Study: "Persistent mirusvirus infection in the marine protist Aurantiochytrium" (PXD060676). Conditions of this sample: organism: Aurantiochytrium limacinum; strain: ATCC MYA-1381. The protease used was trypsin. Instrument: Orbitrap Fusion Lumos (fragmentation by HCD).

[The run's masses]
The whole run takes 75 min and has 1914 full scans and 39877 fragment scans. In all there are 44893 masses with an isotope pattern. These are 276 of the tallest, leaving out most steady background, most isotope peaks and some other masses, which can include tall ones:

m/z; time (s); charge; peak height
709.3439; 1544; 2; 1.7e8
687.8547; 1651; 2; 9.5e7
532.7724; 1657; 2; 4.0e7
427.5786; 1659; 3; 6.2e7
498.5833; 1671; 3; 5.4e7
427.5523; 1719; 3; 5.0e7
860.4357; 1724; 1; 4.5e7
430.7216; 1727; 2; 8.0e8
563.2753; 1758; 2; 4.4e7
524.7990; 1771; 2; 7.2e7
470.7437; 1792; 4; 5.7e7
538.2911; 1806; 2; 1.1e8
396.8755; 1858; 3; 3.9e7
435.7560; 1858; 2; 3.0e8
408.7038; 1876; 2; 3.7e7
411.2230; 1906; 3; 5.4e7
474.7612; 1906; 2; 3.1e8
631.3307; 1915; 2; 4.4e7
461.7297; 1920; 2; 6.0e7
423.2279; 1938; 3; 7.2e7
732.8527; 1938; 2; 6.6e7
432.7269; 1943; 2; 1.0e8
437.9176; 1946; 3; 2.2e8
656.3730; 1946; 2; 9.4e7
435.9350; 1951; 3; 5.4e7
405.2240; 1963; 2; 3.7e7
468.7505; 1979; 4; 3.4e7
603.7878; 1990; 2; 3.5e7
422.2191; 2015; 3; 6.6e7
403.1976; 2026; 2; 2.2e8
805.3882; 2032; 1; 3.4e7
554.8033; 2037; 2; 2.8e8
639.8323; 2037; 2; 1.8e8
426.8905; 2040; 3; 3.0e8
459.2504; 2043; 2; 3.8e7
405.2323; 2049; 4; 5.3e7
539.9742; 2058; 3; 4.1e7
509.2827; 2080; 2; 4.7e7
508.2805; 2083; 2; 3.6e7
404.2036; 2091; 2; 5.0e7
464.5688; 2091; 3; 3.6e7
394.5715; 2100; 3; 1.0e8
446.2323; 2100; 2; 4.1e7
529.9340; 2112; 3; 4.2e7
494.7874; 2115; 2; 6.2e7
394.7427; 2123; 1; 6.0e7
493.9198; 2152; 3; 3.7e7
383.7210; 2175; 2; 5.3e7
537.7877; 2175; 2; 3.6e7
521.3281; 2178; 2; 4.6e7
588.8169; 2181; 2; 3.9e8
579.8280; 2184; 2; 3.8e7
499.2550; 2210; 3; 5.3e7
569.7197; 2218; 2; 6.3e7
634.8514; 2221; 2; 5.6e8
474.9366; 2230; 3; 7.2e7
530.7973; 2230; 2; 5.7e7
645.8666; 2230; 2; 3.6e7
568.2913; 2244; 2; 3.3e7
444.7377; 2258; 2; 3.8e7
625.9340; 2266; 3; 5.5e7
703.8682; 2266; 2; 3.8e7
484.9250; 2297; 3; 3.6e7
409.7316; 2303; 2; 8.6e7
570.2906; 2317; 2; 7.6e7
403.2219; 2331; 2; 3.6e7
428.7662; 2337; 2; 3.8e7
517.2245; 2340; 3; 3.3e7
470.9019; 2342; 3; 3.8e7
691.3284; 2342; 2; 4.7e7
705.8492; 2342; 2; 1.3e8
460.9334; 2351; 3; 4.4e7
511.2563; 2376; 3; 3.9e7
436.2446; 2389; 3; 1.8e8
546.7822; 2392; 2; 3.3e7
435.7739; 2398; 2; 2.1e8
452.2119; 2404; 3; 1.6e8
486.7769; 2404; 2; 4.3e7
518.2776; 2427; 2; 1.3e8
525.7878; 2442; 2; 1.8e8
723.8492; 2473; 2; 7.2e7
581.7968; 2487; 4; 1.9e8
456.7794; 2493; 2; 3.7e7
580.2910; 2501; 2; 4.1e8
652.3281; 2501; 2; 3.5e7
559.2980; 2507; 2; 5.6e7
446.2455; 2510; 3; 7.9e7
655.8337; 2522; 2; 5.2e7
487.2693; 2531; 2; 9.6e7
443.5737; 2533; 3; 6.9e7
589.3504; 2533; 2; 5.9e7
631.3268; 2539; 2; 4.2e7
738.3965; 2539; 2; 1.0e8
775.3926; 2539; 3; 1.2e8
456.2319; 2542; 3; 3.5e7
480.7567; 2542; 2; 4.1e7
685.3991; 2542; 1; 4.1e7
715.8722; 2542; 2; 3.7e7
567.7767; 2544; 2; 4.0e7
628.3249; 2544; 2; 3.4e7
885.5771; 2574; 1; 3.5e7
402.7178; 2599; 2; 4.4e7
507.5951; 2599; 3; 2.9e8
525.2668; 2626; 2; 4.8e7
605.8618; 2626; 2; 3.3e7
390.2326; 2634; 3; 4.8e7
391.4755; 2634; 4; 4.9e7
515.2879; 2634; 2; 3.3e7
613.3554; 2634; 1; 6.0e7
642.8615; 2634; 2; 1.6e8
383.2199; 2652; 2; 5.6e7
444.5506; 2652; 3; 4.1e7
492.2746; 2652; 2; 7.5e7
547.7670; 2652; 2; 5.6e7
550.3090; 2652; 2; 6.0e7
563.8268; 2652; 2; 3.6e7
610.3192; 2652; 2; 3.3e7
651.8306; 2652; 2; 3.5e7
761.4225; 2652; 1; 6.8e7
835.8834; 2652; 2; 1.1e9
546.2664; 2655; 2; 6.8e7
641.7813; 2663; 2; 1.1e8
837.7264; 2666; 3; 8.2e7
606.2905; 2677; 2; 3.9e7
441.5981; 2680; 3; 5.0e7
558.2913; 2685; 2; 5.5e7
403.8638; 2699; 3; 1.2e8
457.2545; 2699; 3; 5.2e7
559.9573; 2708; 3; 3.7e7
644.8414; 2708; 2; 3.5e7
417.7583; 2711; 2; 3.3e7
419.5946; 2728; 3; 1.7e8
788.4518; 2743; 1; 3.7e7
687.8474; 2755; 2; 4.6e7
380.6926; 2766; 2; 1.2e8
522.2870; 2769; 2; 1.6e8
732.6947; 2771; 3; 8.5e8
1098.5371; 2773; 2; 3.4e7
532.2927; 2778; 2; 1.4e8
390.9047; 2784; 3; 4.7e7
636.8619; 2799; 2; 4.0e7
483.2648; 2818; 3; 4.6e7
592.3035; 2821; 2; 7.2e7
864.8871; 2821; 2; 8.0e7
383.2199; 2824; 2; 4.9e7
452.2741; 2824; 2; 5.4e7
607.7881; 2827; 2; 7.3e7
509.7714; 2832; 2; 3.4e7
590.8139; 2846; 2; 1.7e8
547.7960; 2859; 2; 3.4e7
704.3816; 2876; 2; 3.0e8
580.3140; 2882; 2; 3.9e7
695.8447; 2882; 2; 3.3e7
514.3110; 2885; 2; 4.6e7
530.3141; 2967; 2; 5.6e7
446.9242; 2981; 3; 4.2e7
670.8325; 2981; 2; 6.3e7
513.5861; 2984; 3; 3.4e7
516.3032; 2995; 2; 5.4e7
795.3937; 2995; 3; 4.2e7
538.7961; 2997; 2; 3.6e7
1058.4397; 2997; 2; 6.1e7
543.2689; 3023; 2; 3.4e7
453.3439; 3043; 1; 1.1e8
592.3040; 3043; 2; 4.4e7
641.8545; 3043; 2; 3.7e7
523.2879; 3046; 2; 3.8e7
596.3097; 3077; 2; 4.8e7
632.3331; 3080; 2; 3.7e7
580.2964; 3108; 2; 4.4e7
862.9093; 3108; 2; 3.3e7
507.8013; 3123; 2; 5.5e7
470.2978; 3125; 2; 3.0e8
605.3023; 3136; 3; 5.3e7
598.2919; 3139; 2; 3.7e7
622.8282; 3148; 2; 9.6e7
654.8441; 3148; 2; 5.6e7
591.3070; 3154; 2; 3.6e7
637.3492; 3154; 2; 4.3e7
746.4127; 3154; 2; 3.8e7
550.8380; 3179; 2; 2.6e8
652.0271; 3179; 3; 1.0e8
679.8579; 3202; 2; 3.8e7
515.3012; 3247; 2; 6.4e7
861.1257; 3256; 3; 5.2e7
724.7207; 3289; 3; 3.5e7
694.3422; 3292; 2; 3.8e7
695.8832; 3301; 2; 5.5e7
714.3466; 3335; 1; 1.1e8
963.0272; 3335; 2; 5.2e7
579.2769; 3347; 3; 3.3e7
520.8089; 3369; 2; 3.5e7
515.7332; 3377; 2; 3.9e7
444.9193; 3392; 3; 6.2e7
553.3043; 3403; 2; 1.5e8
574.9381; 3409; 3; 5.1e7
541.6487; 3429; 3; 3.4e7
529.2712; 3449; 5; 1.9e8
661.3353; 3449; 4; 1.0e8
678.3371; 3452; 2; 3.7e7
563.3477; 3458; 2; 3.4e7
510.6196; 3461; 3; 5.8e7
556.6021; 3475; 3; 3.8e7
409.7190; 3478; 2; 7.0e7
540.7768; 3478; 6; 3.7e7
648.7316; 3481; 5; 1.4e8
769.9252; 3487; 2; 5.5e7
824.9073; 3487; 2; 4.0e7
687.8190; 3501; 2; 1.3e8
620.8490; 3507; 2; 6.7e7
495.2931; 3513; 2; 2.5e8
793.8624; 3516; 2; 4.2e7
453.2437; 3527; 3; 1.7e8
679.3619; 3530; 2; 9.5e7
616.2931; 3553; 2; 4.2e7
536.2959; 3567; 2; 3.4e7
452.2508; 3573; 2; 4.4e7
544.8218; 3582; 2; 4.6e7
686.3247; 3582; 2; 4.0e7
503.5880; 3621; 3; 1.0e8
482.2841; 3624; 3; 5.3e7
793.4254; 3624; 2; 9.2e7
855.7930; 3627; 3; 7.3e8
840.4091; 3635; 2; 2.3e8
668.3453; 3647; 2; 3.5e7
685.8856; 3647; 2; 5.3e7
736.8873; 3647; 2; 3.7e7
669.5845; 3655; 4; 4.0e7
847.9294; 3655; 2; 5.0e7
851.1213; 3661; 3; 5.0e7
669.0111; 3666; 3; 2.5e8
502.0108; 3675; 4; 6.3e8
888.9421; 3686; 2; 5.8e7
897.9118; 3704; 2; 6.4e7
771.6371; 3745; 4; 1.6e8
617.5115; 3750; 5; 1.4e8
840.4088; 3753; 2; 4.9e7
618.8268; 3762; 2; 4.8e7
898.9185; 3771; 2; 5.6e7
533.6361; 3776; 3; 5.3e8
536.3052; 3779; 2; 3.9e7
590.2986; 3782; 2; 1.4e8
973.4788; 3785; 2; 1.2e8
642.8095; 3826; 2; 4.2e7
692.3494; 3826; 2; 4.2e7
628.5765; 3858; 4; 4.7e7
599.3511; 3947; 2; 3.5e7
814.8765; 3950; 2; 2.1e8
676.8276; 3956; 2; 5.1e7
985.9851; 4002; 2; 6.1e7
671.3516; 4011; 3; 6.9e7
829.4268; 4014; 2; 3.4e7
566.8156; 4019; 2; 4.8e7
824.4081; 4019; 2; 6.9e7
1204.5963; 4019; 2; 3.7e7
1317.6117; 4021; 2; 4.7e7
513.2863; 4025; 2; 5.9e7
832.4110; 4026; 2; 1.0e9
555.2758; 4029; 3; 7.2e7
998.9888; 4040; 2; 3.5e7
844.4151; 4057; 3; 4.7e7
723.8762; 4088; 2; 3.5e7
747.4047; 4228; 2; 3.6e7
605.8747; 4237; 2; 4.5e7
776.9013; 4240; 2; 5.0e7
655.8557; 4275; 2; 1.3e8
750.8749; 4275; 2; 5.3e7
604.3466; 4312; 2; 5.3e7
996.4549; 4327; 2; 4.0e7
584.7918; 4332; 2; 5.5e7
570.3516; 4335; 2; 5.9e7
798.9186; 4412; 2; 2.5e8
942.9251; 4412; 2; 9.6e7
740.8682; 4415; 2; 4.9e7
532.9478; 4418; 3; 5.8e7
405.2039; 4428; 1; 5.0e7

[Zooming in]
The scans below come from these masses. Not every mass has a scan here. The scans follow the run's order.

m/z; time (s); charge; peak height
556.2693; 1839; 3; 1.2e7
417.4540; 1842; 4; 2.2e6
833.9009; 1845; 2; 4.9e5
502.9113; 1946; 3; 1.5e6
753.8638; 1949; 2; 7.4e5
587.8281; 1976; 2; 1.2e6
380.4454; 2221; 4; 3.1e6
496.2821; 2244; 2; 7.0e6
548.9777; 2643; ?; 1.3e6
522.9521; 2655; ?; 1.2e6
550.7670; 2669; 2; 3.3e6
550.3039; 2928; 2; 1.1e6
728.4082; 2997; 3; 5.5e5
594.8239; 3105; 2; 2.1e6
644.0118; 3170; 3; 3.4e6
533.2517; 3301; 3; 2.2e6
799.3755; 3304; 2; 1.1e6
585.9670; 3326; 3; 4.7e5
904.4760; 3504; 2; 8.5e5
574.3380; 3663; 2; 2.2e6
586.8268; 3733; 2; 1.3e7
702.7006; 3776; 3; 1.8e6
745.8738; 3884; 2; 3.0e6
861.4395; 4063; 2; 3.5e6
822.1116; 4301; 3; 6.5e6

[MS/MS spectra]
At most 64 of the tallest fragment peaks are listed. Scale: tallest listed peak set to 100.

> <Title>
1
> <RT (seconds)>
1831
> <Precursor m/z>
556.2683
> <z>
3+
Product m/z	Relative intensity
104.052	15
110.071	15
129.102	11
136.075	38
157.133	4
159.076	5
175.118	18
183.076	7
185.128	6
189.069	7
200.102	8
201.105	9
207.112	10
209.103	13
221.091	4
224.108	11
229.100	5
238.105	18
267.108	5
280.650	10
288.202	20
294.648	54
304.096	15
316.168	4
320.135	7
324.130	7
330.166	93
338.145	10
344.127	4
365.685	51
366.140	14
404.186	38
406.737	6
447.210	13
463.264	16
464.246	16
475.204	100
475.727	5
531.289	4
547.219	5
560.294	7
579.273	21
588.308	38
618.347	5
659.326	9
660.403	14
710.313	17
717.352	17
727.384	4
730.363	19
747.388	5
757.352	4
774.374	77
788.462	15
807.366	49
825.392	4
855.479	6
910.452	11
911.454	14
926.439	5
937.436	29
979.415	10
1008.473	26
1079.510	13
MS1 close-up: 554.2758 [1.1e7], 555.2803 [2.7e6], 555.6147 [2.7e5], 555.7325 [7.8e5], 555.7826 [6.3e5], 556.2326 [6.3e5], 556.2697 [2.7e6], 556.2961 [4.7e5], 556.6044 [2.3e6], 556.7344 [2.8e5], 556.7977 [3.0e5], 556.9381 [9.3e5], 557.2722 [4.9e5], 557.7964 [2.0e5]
Interpreted peaks:
y(1): 175.118
y(2): 288.202
y(4): 531.289
y(5): 588.308
y(6): 717.352
y(7): 774.374
y(8): 937.436
y(9): 1008.473
b(2): 209.103
b(3): 338.145
b(4): 475.204
b(4)²⁺: 238.105
b(5)²⁺: 294.648
b(6): 659.326
b(6)²⁺: 330.166
b(7): 730.363
b(7)²⁺: 365.685
b(9)²⁺: 475.727
y(7)-NH3: 757.352
b(3)-H2O: 320.135
b(4)-H2O²⁺: 229.100
a(4): 447.210
int. IA-CO: 157.133
int. IA: 185.128
int. YG: 221.091
int. EH: 267.108
imm H: 110.071
imm Y: 136.075
Sequences that fit: {"HAEHIAAYGEGNELR": "99%"}

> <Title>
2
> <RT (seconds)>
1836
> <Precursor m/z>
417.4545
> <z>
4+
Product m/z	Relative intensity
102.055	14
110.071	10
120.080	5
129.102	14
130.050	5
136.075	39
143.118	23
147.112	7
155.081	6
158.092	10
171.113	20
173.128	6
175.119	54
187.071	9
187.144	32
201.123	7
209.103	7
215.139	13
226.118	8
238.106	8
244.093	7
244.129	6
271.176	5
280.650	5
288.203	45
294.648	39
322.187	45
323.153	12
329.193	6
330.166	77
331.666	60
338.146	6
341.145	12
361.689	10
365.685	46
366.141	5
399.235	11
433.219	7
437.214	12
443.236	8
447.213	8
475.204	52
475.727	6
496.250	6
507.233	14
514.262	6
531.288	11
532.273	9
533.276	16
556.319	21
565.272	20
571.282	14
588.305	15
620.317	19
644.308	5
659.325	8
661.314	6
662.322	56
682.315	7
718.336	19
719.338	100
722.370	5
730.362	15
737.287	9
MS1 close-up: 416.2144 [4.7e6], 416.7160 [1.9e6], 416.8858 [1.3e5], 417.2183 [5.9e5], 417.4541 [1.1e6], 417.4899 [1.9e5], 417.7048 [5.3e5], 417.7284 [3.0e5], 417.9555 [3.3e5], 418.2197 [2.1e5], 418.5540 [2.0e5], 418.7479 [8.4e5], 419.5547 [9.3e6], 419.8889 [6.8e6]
The same neutral mass as scan 1, in a different charge state and at about the same time. The peaks in common include scan 1's b(6)²⁺, b(7), b(7)²⁺, b(9)²⁺, y(1), y(2), y(4) and y(5).
Interpreted peaks:
y(1): 175.119
y(2): 288.203
y(4): 531.288
y(5): 588.305
b(2): 209.103
b(3): 338.146
b(4): 475.204
b(4)²⁺: 238.106
b(5)²⁺: 294.648
b(6): 659.325
b(6)²⁺: 330.166
b(7): 730.362
b(7)²⁺: 365.685
b(7)³⁺: 244.129
b(8)²⁺: 447.213
b(9)²⁺: 475.727
y(1)-NH3: 158.092
y(2)-NH3: 271.176
y(3)-H2O: 399.235
y(4)-NH3: 514.262
y(5)-NH3: 571.282
int. GE: 187.071
int. NE: 244.093
int. HIA: 322.187
imm E: 102.055
imm H: 110.071
imm Y: 136.075
Sequences that fit: {"HAEHIAAYGEGNELR": "99%"}

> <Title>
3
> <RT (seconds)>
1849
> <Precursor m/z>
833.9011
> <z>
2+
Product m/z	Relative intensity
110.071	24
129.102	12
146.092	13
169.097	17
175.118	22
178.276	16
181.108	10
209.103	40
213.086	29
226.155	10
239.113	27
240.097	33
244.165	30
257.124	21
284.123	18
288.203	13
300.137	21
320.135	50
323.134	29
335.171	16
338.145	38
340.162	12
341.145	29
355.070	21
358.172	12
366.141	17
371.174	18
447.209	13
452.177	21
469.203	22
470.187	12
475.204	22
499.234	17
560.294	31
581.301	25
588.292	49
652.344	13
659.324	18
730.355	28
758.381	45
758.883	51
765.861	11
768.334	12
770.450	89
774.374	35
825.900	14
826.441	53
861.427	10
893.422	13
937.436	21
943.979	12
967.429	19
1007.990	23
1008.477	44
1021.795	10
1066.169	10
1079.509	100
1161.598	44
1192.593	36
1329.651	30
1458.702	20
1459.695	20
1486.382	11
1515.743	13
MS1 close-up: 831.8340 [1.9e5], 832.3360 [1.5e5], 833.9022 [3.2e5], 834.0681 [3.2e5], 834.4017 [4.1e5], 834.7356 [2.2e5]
The same neutral mass as scan 2, at another charge and at about the same time. Shared peaks include that scan's b(2), b(3), b(4), b(6), b(7), y(1) and y(2).
Interpreted peaks:
y(1): 175.118
y(2): 288.203
y(7): 774.374
y(8): 937.436
y(9): 1008.477
y(11): 1192.593
y(12): 1329.651
y(13): 1458.702
b(2): 209.103
b(3): 338.145
b(4): 475.204
b(5): 588.292
b(6): 659.324
b(7): 730.355
b(8): 893.422
b(3)-H2O: 320.135
a(2): 181.108
a(4): 447.209
a(5): 560.294
imm H: 110.071
y(13) M+1: 1459.695
Sequences that fit: {"HAEHIAAYGEGNELR": "99%"}

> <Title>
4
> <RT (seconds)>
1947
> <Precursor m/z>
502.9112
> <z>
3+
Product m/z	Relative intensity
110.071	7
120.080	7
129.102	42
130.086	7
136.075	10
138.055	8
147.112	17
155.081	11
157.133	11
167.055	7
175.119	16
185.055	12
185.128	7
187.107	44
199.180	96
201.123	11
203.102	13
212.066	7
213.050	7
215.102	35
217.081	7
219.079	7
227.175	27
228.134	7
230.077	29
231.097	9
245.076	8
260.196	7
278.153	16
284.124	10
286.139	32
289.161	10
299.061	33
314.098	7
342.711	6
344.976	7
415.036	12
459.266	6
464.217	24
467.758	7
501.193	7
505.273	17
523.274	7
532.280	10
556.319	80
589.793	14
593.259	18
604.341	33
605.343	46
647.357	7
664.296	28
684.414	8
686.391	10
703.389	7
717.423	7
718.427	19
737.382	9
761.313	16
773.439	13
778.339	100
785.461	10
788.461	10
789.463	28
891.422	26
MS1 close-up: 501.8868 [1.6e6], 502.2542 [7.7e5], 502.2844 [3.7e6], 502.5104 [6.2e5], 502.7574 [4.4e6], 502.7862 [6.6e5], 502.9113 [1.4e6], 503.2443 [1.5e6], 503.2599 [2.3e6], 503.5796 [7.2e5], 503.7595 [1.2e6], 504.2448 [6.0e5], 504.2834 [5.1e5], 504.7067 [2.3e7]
Interpreted peaks:
y(1): 175.119
y(3): 289.161
y(5): 459.266
y(6): 556.319
y(7): 684.414
y(7)²⁺: 342.711
y(9)²⁺: 467.758
y(10)²⁺: 532.280
y(11)²⁺: 589.793
b(2): 230.077
y(10)-H2O²⁺: 523.274
b(2)-H2O: 212.066
b(2)-NH3: 213.050
imm Y: 136.075
Sequences that fit: {"DNVDESYKPGLGGR": "99%"}

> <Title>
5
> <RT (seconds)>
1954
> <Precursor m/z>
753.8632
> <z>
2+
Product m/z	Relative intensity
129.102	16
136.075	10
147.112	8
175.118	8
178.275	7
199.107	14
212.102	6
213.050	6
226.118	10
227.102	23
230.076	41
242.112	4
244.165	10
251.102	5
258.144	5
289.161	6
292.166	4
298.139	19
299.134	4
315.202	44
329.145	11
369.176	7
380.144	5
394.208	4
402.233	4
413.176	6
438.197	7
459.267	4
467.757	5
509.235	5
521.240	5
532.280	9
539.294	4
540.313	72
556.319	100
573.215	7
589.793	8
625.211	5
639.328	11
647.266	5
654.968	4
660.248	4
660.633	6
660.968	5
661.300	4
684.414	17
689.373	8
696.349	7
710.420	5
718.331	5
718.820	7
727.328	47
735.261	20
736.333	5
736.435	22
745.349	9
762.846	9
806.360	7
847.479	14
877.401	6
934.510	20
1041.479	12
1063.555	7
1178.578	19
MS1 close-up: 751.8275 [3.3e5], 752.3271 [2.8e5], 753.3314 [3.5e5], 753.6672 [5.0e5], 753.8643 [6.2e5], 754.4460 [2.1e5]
Same neutral mass as scan 4, at another charge and at about the same time. Recurring here: scan 4's y(1), y(3), y(5), y(6), y(7), y(9)²⁺, y(10)²⁺ and y(11)²⁺.
Interpreted peaks:
y(1): 175.118
y(3): 289.161
y(5): 459.267
y(6): 556.319
y(7): 684.414
y(8): 847.479
y(9): 934.510
y(9)²⁺: 467.757
y(10): 1063.555
y(10)²⁺: 532.280
y(11): 1178.578
y(11)²⁺: 589.793
y(12)²⁺: 639.328
y(13)²⁺: 696.349
b(2): 230.076
b(3): 329.145
b(5): 573.215
b(6): 660.248
y(6)-NH3: 539.294
b(2)-NH3: 213.050
precursor-NH3²⁺: 745.349
int. SY: 251.102
int. YK: 292.166
int. ESY: 380.144
imm Y: 136.075
Sequences that fit: {"DNVDESYKPGLGGR": "99%"}

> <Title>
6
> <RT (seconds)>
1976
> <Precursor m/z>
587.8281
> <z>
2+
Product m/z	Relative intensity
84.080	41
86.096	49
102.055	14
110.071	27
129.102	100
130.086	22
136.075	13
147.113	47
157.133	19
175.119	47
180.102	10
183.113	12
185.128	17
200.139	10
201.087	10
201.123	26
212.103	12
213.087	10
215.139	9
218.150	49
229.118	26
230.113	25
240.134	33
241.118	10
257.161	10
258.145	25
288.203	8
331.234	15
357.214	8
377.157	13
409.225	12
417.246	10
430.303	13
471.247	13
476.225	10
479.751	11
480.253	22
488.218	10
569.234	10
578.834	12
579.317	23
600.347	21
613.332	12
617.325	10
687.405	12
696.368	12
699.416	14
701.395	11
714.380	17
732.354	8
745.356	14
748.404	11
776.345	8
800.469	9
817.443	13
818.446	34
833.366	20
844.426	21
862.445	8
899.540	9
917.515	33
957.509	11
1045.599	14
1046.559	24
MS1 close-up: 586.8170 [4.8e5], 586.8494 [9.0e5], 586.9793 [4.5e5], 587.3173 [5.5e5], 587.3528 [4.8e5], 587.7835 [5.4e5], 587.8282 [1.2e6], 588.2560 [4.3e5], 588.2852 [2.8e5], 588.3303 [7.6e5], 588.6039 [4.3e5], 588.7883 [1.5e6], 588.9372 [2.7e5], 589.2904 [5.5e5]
Interpreted peaks: none made
Sequences that fit: no peptide assigned

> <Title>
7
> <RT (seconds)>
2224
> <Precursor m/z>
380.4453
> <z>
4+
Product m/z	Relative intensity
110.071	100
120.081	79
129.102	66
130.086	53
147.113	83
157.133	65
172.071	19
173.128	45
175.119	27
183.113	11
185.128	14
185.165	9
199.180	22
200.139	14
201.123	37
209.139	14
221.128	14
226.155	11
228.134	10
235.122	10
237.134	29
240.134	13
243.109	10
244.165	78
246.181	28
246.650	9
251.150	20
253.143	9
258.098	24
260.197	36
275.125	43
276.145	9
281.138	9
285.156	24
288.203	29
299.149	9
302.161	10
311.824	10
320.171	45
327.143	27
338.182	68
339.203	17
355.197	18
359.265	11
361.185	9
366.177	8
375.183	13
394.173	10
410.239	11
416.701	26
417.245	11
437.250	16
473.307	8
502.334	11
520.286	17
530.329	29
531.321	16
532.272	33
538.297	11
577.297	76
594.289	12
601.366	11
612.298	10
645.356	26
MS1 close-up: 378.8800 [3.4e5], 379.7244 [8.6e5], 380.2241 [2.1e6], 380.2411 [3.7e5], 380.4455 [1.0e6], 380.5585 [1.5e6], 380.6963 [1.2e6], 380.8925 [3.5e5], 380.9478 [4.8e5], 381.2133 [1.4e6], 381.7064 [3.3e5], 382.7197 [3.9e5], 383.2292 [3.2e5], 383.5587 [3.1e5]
Interpreted peaks:
y(1): 147.113
y(2): 260.197
b(2): 275.125
b(5): 612.298
b(6)²⁺: 375.183
y(1)-H2O: 129.102
y(1)-NH3: 130.086
b(3)-H2O: 394.173
b(5)-H2O: 594.289
b(6)-H2O²⁺: 366.177
b(7)-H2O²⁺: 416.701
int. HTV-H2O: 320.171
int. HTV: 338.182
imm H: 110.071
imm F: 120.081
Sequences that fit: {"HHHTVHTFFDIK": "85%"}

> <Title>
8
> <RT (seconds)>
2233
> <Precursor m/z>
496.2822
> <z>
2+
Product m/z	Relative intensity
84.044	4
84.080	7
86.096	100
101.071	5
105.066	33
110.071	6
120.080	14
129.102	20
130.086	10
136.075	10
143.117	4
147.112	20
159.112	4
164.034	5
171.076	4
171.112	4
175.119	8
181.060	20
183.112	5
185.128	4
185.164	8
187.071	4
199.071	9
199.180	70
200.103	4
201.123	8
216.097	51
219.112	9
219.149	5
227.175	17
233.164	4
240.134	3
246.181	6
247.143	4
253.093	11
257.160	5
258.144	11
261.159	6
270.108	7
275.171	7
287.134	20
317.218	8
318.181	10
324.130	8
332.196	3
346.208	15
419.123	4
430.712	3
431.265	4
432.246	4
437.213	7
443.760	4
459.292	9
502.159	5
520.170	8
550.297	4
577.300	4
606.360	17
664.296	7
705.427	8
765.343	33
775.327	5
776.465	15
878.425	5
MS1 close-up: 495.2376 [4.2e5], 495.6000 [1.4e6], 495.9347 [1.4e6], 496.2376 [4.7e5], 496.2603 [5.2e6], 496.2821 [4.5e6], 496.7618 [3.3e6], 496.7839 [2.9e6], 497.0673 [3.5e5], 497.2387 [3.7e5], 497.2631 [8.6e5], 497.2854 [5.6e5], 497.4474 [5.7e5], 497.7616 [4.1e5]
Interpreted peaks:
y(1): 147.112
y(2): 275.171
y(3): 346.208
y(4): 459.292
y(5): 606.360
y(6): 705.427
y(7): 776.465
b(2): 216.097
b(3): 287.134
y(1)-H2O: 129.102
y(1)-NH3: 130.086
y(2)-H2O: 257.160
y(2)-NH3: 258.144
b(2)-NH3: 199.071
b(3)-NH3: 270.108
int. AV-CO: 143.117
int. AV: 171.112
int. LA: 185.128
int. QA: 200.103
int. VF-CO: 219.149
int. FL-CO: 233.164
int. VF: 247.143
int. FL: 261.159
int. AVF: 318.181
int. FLA: 332.196
int. AVFL: 431.265
imm Q-NH3: 84.044
imm K-NH3: 84.080
imm L/I: 86.096
imm Q: 101.071
imm F: 120.080
Sequences that fit: {"SQAVFLAQK": "99%"}

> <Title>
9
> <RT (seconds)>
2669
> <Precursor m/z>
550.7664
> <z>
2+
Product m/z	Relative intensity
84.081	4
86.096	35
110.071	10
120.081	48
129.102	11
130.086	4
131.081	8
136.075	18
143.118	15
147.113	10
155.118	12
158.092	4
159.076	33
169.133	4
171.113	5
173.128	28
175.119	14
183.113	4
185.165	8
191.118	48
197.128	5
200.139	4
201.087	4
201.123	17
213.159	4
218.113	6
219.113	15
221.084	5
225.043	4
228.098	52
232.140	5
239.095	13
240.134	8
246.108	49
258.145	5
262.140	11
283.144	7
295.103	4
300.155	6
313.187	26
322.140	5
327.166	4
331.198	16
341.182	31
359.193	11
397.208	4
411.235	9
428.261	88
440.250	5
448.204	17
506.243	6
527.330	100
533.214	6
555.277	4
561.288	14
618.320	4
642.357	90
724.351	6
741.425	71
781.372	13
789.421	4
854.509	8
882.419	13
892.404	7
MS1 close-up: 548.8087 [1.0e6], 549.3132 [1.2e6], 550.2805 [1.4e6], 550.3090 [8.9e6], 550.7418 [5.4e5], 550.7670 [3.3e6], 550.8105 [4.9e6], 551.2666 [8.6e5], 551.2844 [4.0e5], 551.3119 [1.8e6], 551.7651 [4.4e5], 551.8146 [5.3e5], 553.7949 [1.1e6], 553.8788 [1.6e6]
Interpreted peaks:
y(1): 147.113
y(2): 262.140
y(4): 448.204
y(5): 561.288
y(6): 724.351
y(7): 781.372
y(8): 882.419
b(2): 219.113
y(1)-H2O: 129.102
y(1)-NH3: 130.086
y(9)-H2O²⁺: 506.243
a(2): 191.118
int. LGE: 300.155
int. TGY: 322.140
imm K-NH3: 84.081
imm L/I: 86.096
imm F: 120.081
imm Y: 136.075
Sequences that fit: {"AFTGYLGEDK": "99%"}

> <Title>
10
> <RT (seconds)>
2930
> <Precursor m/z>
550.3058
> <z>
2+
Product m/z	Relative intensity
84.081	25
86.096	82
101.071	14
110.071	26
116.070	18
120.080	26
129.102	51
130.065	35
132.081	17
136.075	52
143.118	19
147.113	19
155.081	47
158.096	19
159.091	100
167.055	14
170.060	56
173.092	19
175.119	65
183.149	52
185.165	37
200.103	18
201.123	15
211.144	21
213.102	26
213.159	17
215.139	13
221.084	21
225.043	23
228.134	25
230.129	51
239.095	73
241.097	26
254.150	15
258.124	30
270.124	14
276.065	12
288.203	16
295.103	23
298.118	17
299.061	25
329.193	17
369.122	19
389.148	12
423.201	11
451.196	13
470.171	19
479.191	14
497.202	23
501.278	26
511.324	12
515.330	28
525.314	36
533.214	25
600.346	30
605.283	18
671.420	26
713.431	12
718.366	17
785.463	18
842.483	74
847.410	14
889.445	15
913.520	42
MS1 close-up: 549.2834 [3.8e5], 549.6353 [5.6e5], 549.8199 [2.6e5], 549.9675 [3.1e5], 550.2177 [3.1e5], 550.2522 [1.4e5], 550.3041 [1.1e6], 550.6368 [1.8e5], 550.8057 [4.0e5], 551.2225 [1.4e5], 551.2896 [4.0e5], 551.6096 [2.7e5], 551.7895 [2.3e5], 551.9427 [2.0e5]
Interpreted peaks:
y(1): 175.119
y(2): 288.203
y(4): 515.330
y(6): 671.420
y(7): 785.463
y(8): 842.483
y(9): 913.520
b(2): 258.124
a(2): 230.129
imm L/I: 86.096
imm W: 159.091
Sequences that fit: {"WAGNGVNIIR": "99%"}

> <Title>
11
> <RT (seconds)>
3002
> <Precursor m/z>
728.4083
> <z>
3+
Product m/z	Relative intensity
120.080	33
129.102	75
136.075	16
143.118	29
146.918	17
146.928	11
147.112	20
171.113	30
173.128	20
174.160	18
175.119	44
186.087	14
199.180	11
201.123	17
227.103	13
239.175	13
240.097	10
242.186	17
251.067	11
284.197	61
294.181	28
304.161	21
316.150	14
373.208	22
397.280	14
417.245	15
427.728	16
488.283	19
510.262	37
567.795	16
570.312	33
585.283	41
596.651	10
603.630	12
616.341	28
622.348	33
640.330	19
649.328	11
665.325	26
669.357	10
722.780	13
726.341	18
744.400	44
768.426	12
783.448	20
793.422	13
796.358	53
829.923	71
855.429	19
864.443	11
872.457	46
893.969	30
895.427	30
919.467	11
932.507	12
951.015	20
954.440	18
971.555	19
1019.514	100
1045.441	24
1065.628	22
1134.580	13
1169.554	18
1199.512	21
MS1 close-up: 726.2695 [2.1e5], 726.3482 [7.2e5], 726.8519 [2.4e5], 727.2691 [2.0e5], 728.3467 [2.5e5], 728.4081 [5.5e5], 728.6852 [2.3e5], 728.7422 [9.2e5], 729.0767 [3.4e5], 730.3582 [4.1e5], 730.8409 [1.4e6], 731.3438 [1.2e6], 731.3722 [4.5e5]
Interpreted peaks:
y(1): 147.112
y(2): 294.181
y(6): 665.325
y(7): 793.422
y(9): 1019.514
y(9)²⁺: 510.262
y(15)²⁺: 829.923
y(16)²⁺: 893.969
b(2): 171.113
b(3): 284.197
b(4): 397.280
b(10): 1065.628
y(1)-H2O: 129.102
a(2): 143.118
int. PSELNV: 640.330
imm F: 120.080
Sequences that fit: {"AVILKPSELNVPEKGQ(deam)QGFK": "50%", "AVILKPSELNVPEKGQQ(deam)GFK": "45%"}

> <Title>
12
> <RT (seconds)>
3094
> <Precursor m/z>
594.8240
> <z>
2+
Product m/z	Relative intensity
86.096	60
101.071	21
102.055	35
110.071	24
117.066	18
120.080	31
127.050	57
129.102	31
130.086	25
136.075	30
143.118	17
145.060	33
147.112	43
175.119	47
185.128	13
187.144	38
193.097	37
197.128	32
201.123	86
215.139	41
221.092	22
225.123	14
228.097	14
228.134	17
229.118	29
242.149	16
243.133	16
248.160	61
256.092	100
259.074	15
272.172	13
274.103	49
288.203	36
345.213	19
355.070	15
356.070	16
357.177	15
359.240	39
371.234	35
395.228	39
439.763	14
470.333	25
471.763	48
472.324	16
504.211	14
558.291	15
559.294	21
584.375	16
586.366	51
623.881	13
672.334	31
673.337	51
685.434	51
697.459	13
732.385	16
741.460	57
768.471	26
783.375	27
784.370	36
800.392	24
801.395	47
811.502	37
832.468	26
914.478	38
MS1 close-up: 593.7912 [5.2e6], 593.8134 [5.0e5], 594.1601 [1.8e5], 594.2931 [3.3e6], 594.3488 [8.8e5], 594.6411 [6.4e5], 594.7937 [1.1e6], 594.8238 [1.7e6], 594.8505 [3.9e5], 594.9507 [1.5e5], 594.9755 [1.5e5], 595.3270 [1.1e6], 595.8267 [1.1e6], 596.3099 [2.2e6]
Interpreted peaks:
y(1): 175.119
y(2): 288.203
y(3): 359.240
y(4): 472.324
y(5): 586.366
y(6): 685.434
y(7): 832.468
b(2): 229.118
b(3): 357.177
b(4): 504.211
y(7)-CH4SO: 768.471
a(2): 201.123
imm L/I: 86.096
imm Q: 101.071
Sequences that fit: {"DLQM(ox)VNIAIR": "99%"}

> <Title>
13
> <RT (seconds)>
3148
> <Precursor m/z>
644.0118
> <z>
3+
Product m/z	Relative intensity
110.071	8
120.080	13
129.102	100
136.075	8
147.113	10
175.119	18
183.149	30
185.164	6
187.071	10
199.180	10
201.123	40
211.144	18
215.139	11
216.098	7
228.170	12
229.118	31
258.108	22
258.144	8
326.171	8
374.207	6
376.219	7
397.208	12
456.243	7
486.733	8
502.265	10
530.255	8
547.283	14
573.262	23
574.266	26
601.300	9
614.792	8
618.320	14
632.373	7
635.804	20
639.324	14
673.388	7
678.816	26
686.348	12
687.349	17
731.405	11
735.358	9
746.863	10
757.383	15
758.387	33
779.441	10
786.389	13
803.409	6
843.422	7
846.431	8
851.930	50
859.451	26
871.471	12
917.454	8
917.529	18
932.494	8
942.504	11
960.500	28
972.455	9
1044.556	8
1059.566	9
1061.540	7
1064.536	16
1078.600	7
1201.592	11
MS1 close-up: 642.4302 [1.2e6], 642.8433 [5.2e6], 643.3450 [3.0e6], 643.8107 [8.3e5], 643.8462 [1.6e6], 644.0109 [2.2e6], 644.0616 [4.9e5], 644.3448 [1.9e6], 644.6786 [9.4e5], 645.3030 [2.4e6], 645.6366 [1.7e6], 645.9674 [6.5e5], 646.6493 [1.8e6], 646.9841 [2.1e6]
Interpreted peaks:
y(1): 147.113
y(3): 376.219
y(5): 547.283
y(6): 618.320
y(7): 731.405
y(8): 846.431
y(10): 1064.536
y(11): 1201.592
y(11)²⁺: 601.300
y(13)²⁺: 746.863
y(14)²⁺: 803.409
y(15)²⁺: 851.930
b(2): 228.170
y(1)-H2O: 129.102
y(2)-NH3: 258.144
y(5)-NH3: 530.255
y(15)-NH3²⁺: 843.422
b(2)-NH3: 211.144
int. PLY: 374.207
int. PLYQ: 502.265
int. PLYQH: 639.324
int. PLYQHF: 786.389
imm H: 110.071
imm F: 120.080
imm Y: 136.075
Sequences that fit: {"KVPLYQHFADLAGNTQK": "99%"}

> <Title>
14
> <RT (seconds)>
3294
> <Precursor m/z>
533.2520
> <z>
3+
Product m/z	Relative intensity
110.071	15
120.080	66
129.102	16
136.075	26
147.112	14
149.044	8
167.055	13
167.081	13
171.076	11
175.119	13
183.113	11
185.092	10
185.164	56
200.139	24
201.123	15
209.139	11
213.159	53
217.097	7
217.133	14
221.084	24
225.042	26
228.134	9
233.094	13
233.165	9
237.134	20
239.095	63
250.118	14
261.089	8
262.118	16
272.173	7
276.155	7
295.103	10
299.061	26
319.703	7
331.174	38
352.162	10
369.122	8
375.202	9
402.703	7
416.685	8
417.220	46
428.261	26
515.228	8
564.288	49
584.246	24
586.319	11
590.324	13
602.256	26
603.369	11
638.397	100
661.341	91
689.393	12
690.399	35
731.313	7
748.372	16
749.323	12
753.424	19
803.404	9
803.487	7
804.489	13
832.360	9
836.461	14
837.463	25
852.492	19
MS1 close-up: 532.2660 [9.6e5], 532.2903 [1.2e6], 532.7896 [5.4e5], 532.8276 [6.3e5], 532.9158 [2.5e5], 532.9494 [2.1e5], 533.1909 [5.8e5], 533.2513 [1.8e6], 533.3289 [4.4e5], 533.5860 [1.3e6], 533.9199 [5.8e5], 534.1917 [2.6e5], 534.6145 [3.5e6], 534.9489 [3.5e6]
Interpreted peaks:
y(1): 175.119
y(4): 417.220
y(5): 564.288
y(6): 661.341
y(6)²⁺: 331.174
y(7): 748.372
b(2): 237.134
b(3): 352.162
b(4): 515.228
b(5): 602.256
b(6): 749.323
b(5)-H2O: 584.246
b(6)-H2O: 731.313
b(7)-H2O: 832.360
b(7)-H2O²⁺: 416.685
a(2): 209.139
imm H: 110.071
imm F: 120.080
imm Y: 136.075
Sequences that fit: {"HVDYSFTSPFGQGR": "99%"}

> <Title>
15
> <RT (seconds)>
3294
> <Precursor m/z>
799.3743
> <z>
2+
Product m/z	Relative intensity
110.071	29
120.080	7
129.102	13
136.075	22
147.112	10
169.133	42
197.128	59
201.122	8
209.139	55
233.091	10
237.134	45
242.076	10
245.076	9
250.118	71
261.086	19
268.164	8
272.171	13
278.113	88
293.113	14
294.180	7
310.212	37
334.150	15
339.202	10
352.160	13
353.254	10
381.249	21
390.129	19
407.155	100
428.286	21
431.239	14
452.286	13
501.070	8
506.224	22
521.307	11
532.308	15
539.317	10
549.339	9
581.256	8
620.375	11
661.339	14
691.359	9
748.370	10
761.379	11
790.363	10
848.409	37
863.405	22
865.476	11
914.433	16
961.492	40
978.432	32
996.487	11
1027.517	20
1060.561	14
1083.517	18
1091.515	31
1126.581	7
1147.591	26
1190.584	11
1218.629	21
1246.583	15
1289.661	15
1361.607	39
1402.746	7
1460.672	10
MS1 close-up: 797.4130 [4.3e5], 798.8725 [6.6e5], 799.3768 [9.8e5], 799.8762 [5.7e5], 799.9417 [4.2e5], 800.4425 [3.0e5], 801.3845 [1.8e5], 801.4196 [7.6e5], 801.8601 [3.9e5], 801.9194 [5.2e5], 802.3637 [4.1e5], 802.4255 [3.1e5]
The same neutral mass as scan 14, at another charge and at about the same time. Recurring here: that scan's b(2), b(3), y(6) and y(7).
Interpreted peaks:
y(6): 661.339
y(7): 748.370
y(9): 996.487
y(10): 1083.517
y(11): 1246.583
y(12): 1361.607
y(13): 1460.672
b(2): 237.134
b(3): 352.160
b(3)-H2O: 334.150
a(2): 209.139
precursor-H2O²⁺: 790.363
imm H: 110.071
imm F: 120.080
imm Y: 136.075
Sequences that fit: {"HVDYSFTSPFGQGR": "99%"}

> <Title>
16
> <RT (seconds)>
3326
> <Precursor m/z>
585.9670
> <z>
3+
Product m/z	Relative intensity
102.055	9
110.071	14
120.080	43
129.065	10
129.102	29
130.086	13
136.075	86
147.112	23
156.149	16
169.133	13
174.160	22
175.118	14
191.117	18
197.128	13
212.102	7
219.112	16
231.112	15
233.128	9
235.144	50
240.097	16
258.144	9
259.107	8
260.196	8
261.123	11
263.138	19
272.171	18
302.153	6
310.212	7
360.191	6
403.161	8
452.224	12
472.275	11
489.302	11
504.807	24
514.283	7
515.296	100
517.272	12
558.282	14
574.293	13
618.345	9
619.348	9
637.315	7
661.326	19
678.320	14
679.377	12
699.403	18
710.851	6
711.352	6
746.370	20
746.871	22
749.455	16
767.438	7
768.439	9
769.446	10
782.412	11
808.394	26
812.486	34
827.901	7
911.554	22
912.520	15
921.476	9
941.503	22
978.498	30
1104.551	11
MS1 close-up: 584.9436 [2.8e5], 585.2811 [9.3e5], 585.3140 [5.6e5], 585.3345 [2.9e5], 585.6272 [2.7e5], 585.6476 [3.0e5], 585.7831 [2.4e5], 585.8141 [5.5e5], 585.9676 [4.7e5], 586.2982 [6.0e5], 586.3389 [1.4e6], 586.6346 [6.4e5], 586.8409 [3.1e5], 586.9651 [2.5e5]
Interpreted peaks:
y(1): 175.118
y(5): 517.272
y(6): 574.293
y(7): 661.326
y(8): 808.394
y(9): 921.476
y(10): 978.498
y(11)²⁺: 558.282
y(13)²⁺: 637.315
y(14)²⁺: 710.851
y(15)²⁺: 746.370
y(16)²⁺: 827.901
b(2): 263.138
a(2): 235.144
imm H: 110.071
imm F: 120.080
imm Y: 136.075
y(14)²⁺ M+1: 711.352
y(15)²⁺ M+1: 746.871
Sequences that fit: {"VYAFASHGIFSGPASSR via the M+2 peak": "90%"}

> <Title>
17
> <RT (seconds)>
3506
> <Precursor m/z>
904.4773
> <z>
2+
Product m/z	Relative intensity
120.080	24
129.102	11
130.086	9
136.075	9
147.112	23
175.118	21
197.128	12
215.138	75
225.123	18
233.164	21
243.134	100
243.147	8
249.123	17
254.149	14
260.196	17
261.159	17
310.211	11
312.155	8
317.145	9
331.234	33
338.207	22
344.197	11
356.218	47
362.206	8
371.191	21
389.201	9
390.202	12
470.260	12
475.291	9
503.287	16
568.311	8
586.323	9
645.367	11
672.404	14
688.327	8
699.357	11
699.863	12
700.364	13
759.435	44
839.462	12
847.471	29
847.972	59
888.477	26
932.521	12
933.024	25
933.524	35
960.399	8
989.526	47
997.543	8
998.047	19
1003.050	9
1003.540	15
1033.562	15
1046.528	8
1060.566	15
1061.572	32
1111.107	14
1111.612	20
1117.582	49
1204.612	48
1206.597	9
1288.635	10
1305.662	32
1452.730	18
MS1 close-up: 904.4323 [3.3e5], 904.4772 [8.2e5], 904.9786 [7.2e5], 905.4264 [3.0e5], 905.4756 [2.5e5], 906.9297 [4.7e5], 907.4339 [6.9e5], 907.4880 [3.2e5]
Interpreted peaks:
y(1): 147.112
y(2): 260.196
y(3): 331.234
y(6): 672.404
y(7): 759.435
y(8): 888.477
y(9): 989.526
y(10): 1060.566
y(11): 1117.582
y(12): 1204.612
y(13): 1305.662
y(14): 1452.730
b(2): 243.134
b(3): 356.218
b(4): 503.287
y(1)-H2O: 129.102
y(1)-NH3: 130.086
y(13)-NH3: 1288.635
b(2)-H2O: 225.123
b(3)-H2O: 338.207
b(5)-H2O: 586.323
a(2): 215.138
a(4): 475.291
int. IF-CO: 233.164
int. FT: 249.123
int. IF: 261.159
int. TSGA: 317.145
int. IFT-H2O: 344.197
int. IFT: 362.206
imm F: 120.080
Sequences that fit: {"EIIFTSGATESNNLAIK": "99%"}

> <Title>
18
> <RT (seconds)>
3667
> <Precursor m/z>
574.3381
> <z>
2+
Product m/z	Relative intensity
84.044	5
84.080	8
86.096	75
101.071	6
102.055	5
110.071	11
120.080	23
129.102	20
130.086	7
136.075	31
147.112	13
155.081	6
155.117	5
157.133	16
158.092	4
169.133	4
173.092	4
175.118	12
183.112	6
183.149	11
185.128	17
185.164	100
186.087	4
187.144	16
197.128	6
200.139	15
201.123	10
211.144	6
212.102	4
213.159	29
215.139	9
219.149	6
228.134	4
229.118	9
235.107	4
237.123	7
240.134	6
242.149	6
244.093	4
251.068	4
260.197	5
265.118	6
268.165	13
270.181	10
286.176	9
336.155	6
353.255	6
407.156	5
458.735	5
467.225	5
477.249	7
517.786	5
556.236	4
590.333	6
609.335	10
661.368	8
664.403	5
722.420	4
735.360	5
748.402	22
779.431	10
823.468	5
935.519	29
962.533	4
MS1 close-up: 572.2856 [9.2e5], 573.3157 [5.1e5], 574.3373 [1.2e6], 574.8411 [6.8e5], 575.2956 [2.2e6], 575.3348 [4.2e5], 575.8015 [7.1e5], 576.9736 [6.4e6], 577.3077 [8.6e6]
Interpreted peaks:
y(1): 147.112
y(2): 260.197
y(5): 664.403
y(6): 779.431
y(8): 935.519
b(2): 213.159
b(3): 270.181
y(1)-H2O: 129.102
y(1)-NH3: 130.086
a(2): 185.164
int. DQ: 244.093
int. DQY: 407.156
imm Q-NH3: 84.044
imm K-NH3: 84.080
imm L/I: 86.096
imm Q: 101.071
imm Y: 136.075
Sequences that fit: {"LVGVDQYLLK": "99%"}

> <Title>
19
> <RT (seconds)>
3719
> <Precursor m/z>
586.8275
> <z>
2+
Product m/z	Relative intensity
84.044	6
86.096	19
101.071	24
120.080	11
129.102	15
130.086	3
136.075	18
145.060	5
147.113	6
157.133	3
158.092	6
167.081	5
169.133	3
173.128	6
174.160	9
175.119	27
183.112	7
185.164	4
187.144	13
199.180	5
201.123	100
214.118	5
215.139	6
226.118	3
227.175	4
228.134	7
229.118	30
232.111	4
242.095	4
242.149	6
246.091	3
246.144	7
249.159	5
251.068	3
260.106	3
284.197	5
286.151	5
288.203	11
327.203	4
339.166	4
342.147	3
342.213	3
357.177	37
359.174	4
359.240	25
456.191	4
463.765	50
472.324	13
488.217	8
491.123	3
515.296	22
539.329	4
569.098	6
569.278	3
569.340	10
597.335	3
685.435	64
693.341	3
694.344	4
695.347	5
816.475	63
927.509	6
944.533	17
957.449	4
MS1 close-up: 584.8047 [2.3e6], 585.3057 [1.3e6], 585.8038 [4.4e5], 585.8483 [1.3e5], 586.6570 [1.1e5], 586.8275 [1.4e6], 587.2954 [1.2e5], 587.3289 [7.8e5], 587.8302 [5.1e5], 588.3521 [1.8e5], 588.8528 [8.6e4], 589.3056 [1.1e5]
Compared with scan 12, the neutral mass is about 15.99 Da lighter. Recurring here: scan 12's b(2), b(3), y(1), y(2), y(3), y(4) and y(6). Shifted by that mass: scan 12's b(4) to 488.217, y(7) to 816.475.
Interpreted peaks:
y(1): 175.119
y(2): 288.203
y(3): 359.240
y(4): 472.324
y(6): 685.435
y(7): 816.475
y(8): 944.533
b(2): 229.118
b(3): 357.177
b(4): 488.217
y(1)-NH3: 158.092
y(3)-NH3: 342.213
y(5)-NH3: 569.340
y(8)-NH3: 927.509
b(3)-H2O: 339.166
b(5)-H2O: 569.278
a(2): 201.123
int. VN: 214.118
int. NI: 228.134
int. QM-CO: 232.111
int. LQ: 242.149
int. QM: 260.106
int. VNI: 327.203
int. QMV: 359.174
imm Q-NH3: 84.044
imm L/I: 86.096
imm Q: 101.071
Sequences that fit: {"DLQMVNIAIR": "99%"}

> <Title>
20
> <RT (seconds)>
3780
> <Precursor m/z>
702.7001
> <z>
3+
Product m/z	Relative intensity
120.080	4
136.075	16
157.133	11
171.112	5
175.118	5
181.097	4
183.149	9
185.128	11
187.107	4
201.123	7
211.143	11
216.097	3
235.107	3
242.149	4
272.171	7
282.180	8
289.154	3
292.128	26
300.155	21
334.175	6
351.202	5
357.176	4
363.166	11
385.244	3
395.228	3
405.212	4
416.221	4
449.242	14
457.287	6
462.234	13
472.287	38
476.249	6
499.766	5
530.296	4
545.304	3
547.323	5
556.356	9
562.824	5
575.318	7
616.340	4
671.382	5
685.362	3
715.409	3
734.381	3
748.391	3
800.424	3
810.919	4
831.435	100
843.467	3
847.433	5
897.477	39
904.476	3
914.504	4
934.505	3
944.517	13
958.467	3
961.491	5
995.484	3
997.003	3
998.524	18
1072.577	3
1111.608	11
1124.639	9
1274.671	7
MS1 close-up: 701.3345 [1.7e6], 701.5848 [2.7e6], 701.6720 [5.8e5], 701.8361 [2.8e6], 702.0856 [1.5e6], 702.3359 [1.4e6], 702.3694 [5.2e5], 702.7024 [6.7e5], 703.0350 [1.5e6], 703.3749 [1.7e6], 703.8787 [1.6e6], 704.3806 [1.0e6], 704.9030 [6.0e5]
Interpreted peaks: none made
Sequences that fit: no confident match

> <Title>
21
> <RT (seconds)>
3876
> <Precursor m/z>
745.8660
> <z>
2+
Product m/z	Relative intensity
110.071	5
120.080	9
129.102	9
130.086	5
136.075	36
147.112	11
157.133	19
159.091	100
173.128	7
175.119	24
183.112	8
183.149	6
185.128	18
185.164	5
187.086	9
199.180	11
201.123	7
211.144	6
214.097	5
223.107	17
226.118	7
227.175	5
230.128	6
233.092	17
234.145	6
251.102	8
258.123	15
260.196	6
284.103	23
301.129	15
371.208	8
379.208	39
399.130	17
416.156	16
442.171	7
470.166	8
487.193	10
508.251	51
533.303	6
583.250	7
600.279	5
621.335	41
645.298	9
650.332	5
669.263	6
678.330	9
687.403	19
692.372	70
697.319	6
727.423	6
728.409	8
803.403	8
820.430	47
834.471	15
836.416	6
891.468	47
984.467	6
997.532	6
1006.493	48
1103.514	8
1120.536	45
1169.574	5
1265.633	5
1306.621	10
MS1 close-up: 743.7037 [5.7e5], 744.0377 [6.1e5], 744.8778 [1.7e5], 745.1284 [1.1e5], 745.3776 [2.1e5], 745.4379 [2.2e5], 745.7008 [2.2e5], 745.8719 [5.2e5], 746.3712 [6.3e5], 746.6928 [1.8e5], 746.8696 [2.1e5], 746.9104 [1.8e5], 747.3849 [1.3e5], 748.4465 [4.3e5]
Interpreted peaks:
y(1): 147.112
y(2): 260.196
y(7): 687.403
y(8): 834.471
y(9): 997.532
y(11): 1169.574
b(2): 251.102
y(1)-H2O: 129.102
y(1)-NH3: 130.086
b(2)-H2O: 233.092
a(2): 223.107
imm F: 120.080
imm Y: 136.075
Sequences that fit: {"YSAGDYFGEGALLK": "90%"}

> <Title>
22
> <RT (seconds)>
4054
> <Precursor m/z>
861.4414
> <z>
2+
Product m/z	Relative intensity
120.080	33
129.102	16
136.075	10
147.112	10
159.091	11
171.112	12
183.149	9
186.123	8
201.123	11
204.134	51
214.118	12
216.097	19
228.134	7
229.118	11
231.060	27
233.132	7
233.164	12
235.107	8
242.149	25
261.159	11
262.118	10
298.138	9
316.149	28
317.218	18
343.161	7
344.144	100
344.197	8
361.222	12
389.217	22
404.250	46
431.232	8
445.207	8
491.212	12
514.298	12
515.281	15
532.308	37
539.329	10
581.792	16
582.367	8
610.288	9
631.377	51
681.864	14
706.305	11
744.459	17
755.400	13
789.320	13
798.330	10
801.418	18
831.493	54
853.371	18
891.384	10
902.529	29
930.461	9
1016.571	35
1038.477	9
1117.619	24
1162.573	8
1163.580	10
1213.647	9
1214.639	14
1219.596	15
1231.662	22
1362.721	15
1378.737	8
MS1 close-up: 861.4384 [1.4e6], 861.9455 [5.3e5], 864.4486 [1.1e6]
Interpreted peaks:
y(1): 147.112
y(2): 204.134
y(3): 317.218
y(4): 404.250
y(5): 532.308
y(6): 631.377
y(7): 744.459
y(8): 831.493
y(9): 902.529
y(10): 1016.571
y(11): 1117.619
y(12): 1231.662
y(13): 1378.737
b(2): 231.060
b(3): 344.144
b(4): 491.212
b(6): 706.305
b(8): 891.384
y(1)-H2O: 129.102
y(2)-H2O: 186.123
y(5)-H2O: 514.298
y(5)-NH3: 515.281
y(12)-H2O: 1213.647
y(12)-NH3: 1214.639
a(3): 316.149
int. IG: 171.112
int. SI: 201.123
int. NT: 216.097
int. VQ: 228.134
int. DL: 229.118
int. LF-CO: 233.164
int. LF: 261.159
int. FN: 262.118
imm F: 120.080
Sequences that fit: {"DDLFNTNASIVQSIGK": "99%"}

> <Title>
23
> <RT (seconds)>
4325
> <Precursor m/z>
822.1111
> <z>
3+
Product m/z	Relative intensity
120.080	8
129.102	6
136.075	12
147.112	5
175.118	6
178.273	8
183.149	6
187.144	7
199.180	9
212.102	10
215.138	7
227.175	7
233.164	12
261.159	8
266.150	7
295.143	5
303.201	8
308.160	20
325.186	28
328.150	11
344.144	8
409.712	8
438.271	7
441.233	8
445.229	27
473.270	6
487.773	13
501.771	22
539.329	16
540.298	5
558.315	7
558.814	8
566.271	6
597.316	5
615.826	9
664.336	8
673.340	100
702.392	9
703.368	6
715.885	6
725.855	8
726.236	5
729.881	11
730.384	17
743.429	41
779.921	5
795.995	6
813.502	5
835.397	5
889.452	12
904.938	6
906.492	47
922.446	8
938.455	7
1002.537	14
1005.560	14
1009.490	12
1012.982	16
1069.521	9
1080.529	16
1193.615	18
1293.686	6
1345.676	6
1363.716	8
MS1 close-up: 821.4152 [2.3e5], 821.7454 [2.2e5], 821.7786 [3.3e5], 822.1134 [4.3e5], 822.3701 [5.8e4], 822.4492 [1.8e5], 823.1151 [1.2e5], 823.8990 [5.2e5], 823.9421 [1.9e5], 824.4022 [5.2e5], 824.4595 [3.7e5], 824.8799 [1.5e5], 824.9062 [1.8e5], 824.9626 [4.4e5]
Interpreted peaks:
y(1): 147.112
y(3): 303.201
y(7): 743.429
y(8): 906.492
y(9): 1005.560
b(2): 215.138
b(7)²⁺: 409.712
b(8): 889.452
b(8)²⁺: 445.229
b(9): 1002.537
b(9)²⁺: 501.771
b(10)²⁺: 558.315
b(11)²⁺: 615.826
b(12): 1345.676
b(12)²⁺: 673.340
b(13)²⁺: 729.881
y(1)-H2O: 129.102
b(12)-H2O²⁺: 664.336
a(2): 187.144
int. IL-CO: 199.180
int. IL: 227.175
int. PTE: 328.150
int. LDD: 344.144
int. PTEI: 441.233
int. PTEIV: 540.298
imm Y: 136.075
b(10)²⁺ M+1: 558.814
b(13)²⁺ M+1: 730.384
Sequences that fit: {"TLTHVHEAILDDLVYPTEIVGK via the M+1 peak": "99%"}

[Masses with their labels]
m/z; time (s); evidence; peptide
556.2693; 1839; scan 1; HAEHIAAYGEGNELR
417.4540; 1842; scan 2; HAEHIAAYGEGNELR
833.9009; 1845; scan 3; HAEHIAAYGEGNELR
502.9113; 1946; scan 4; DNVDESYKPGLGGR
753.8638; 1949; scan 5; DNVDESYKPGLGGR
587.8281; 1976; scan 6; unknown
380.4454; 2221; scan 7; HHHTVHTFFDIK
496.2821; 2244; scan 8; SQAVFLAQK
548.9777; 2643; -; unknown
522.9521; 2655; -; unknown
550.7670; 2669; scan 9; AFTGYLGEDK
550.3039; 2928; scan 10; WAGNGVNIIR
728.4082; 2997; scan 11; AVILKPSELNVPEKGQ(deam)QGFK (site uncertain)
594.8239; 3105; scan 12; DLQM(ox)VNIAIR
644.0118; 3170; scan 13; KVPLYQHFADLAGNTQK
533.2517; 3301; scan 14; HVDYSFTSPFGQGR
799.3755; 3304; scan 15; HVDYSFTSPFGQGR
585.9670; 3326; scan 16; VYAFASHGIFSGPASSR via the M+2 peak
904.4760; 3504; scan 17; EIIFTSGATESNNLAIK
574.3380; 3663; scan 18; LVGVDQYLLK
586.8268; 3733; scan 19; DLQMVNIAIR
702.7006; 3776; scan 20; unknown
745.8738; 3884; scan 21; YSAGDYFGEGALLK
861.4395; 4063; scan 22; DDLFNTNASIVQSIGK
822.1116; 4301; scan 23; TLTHVHEAILDDLVYPTEIVGK via the M+1 peak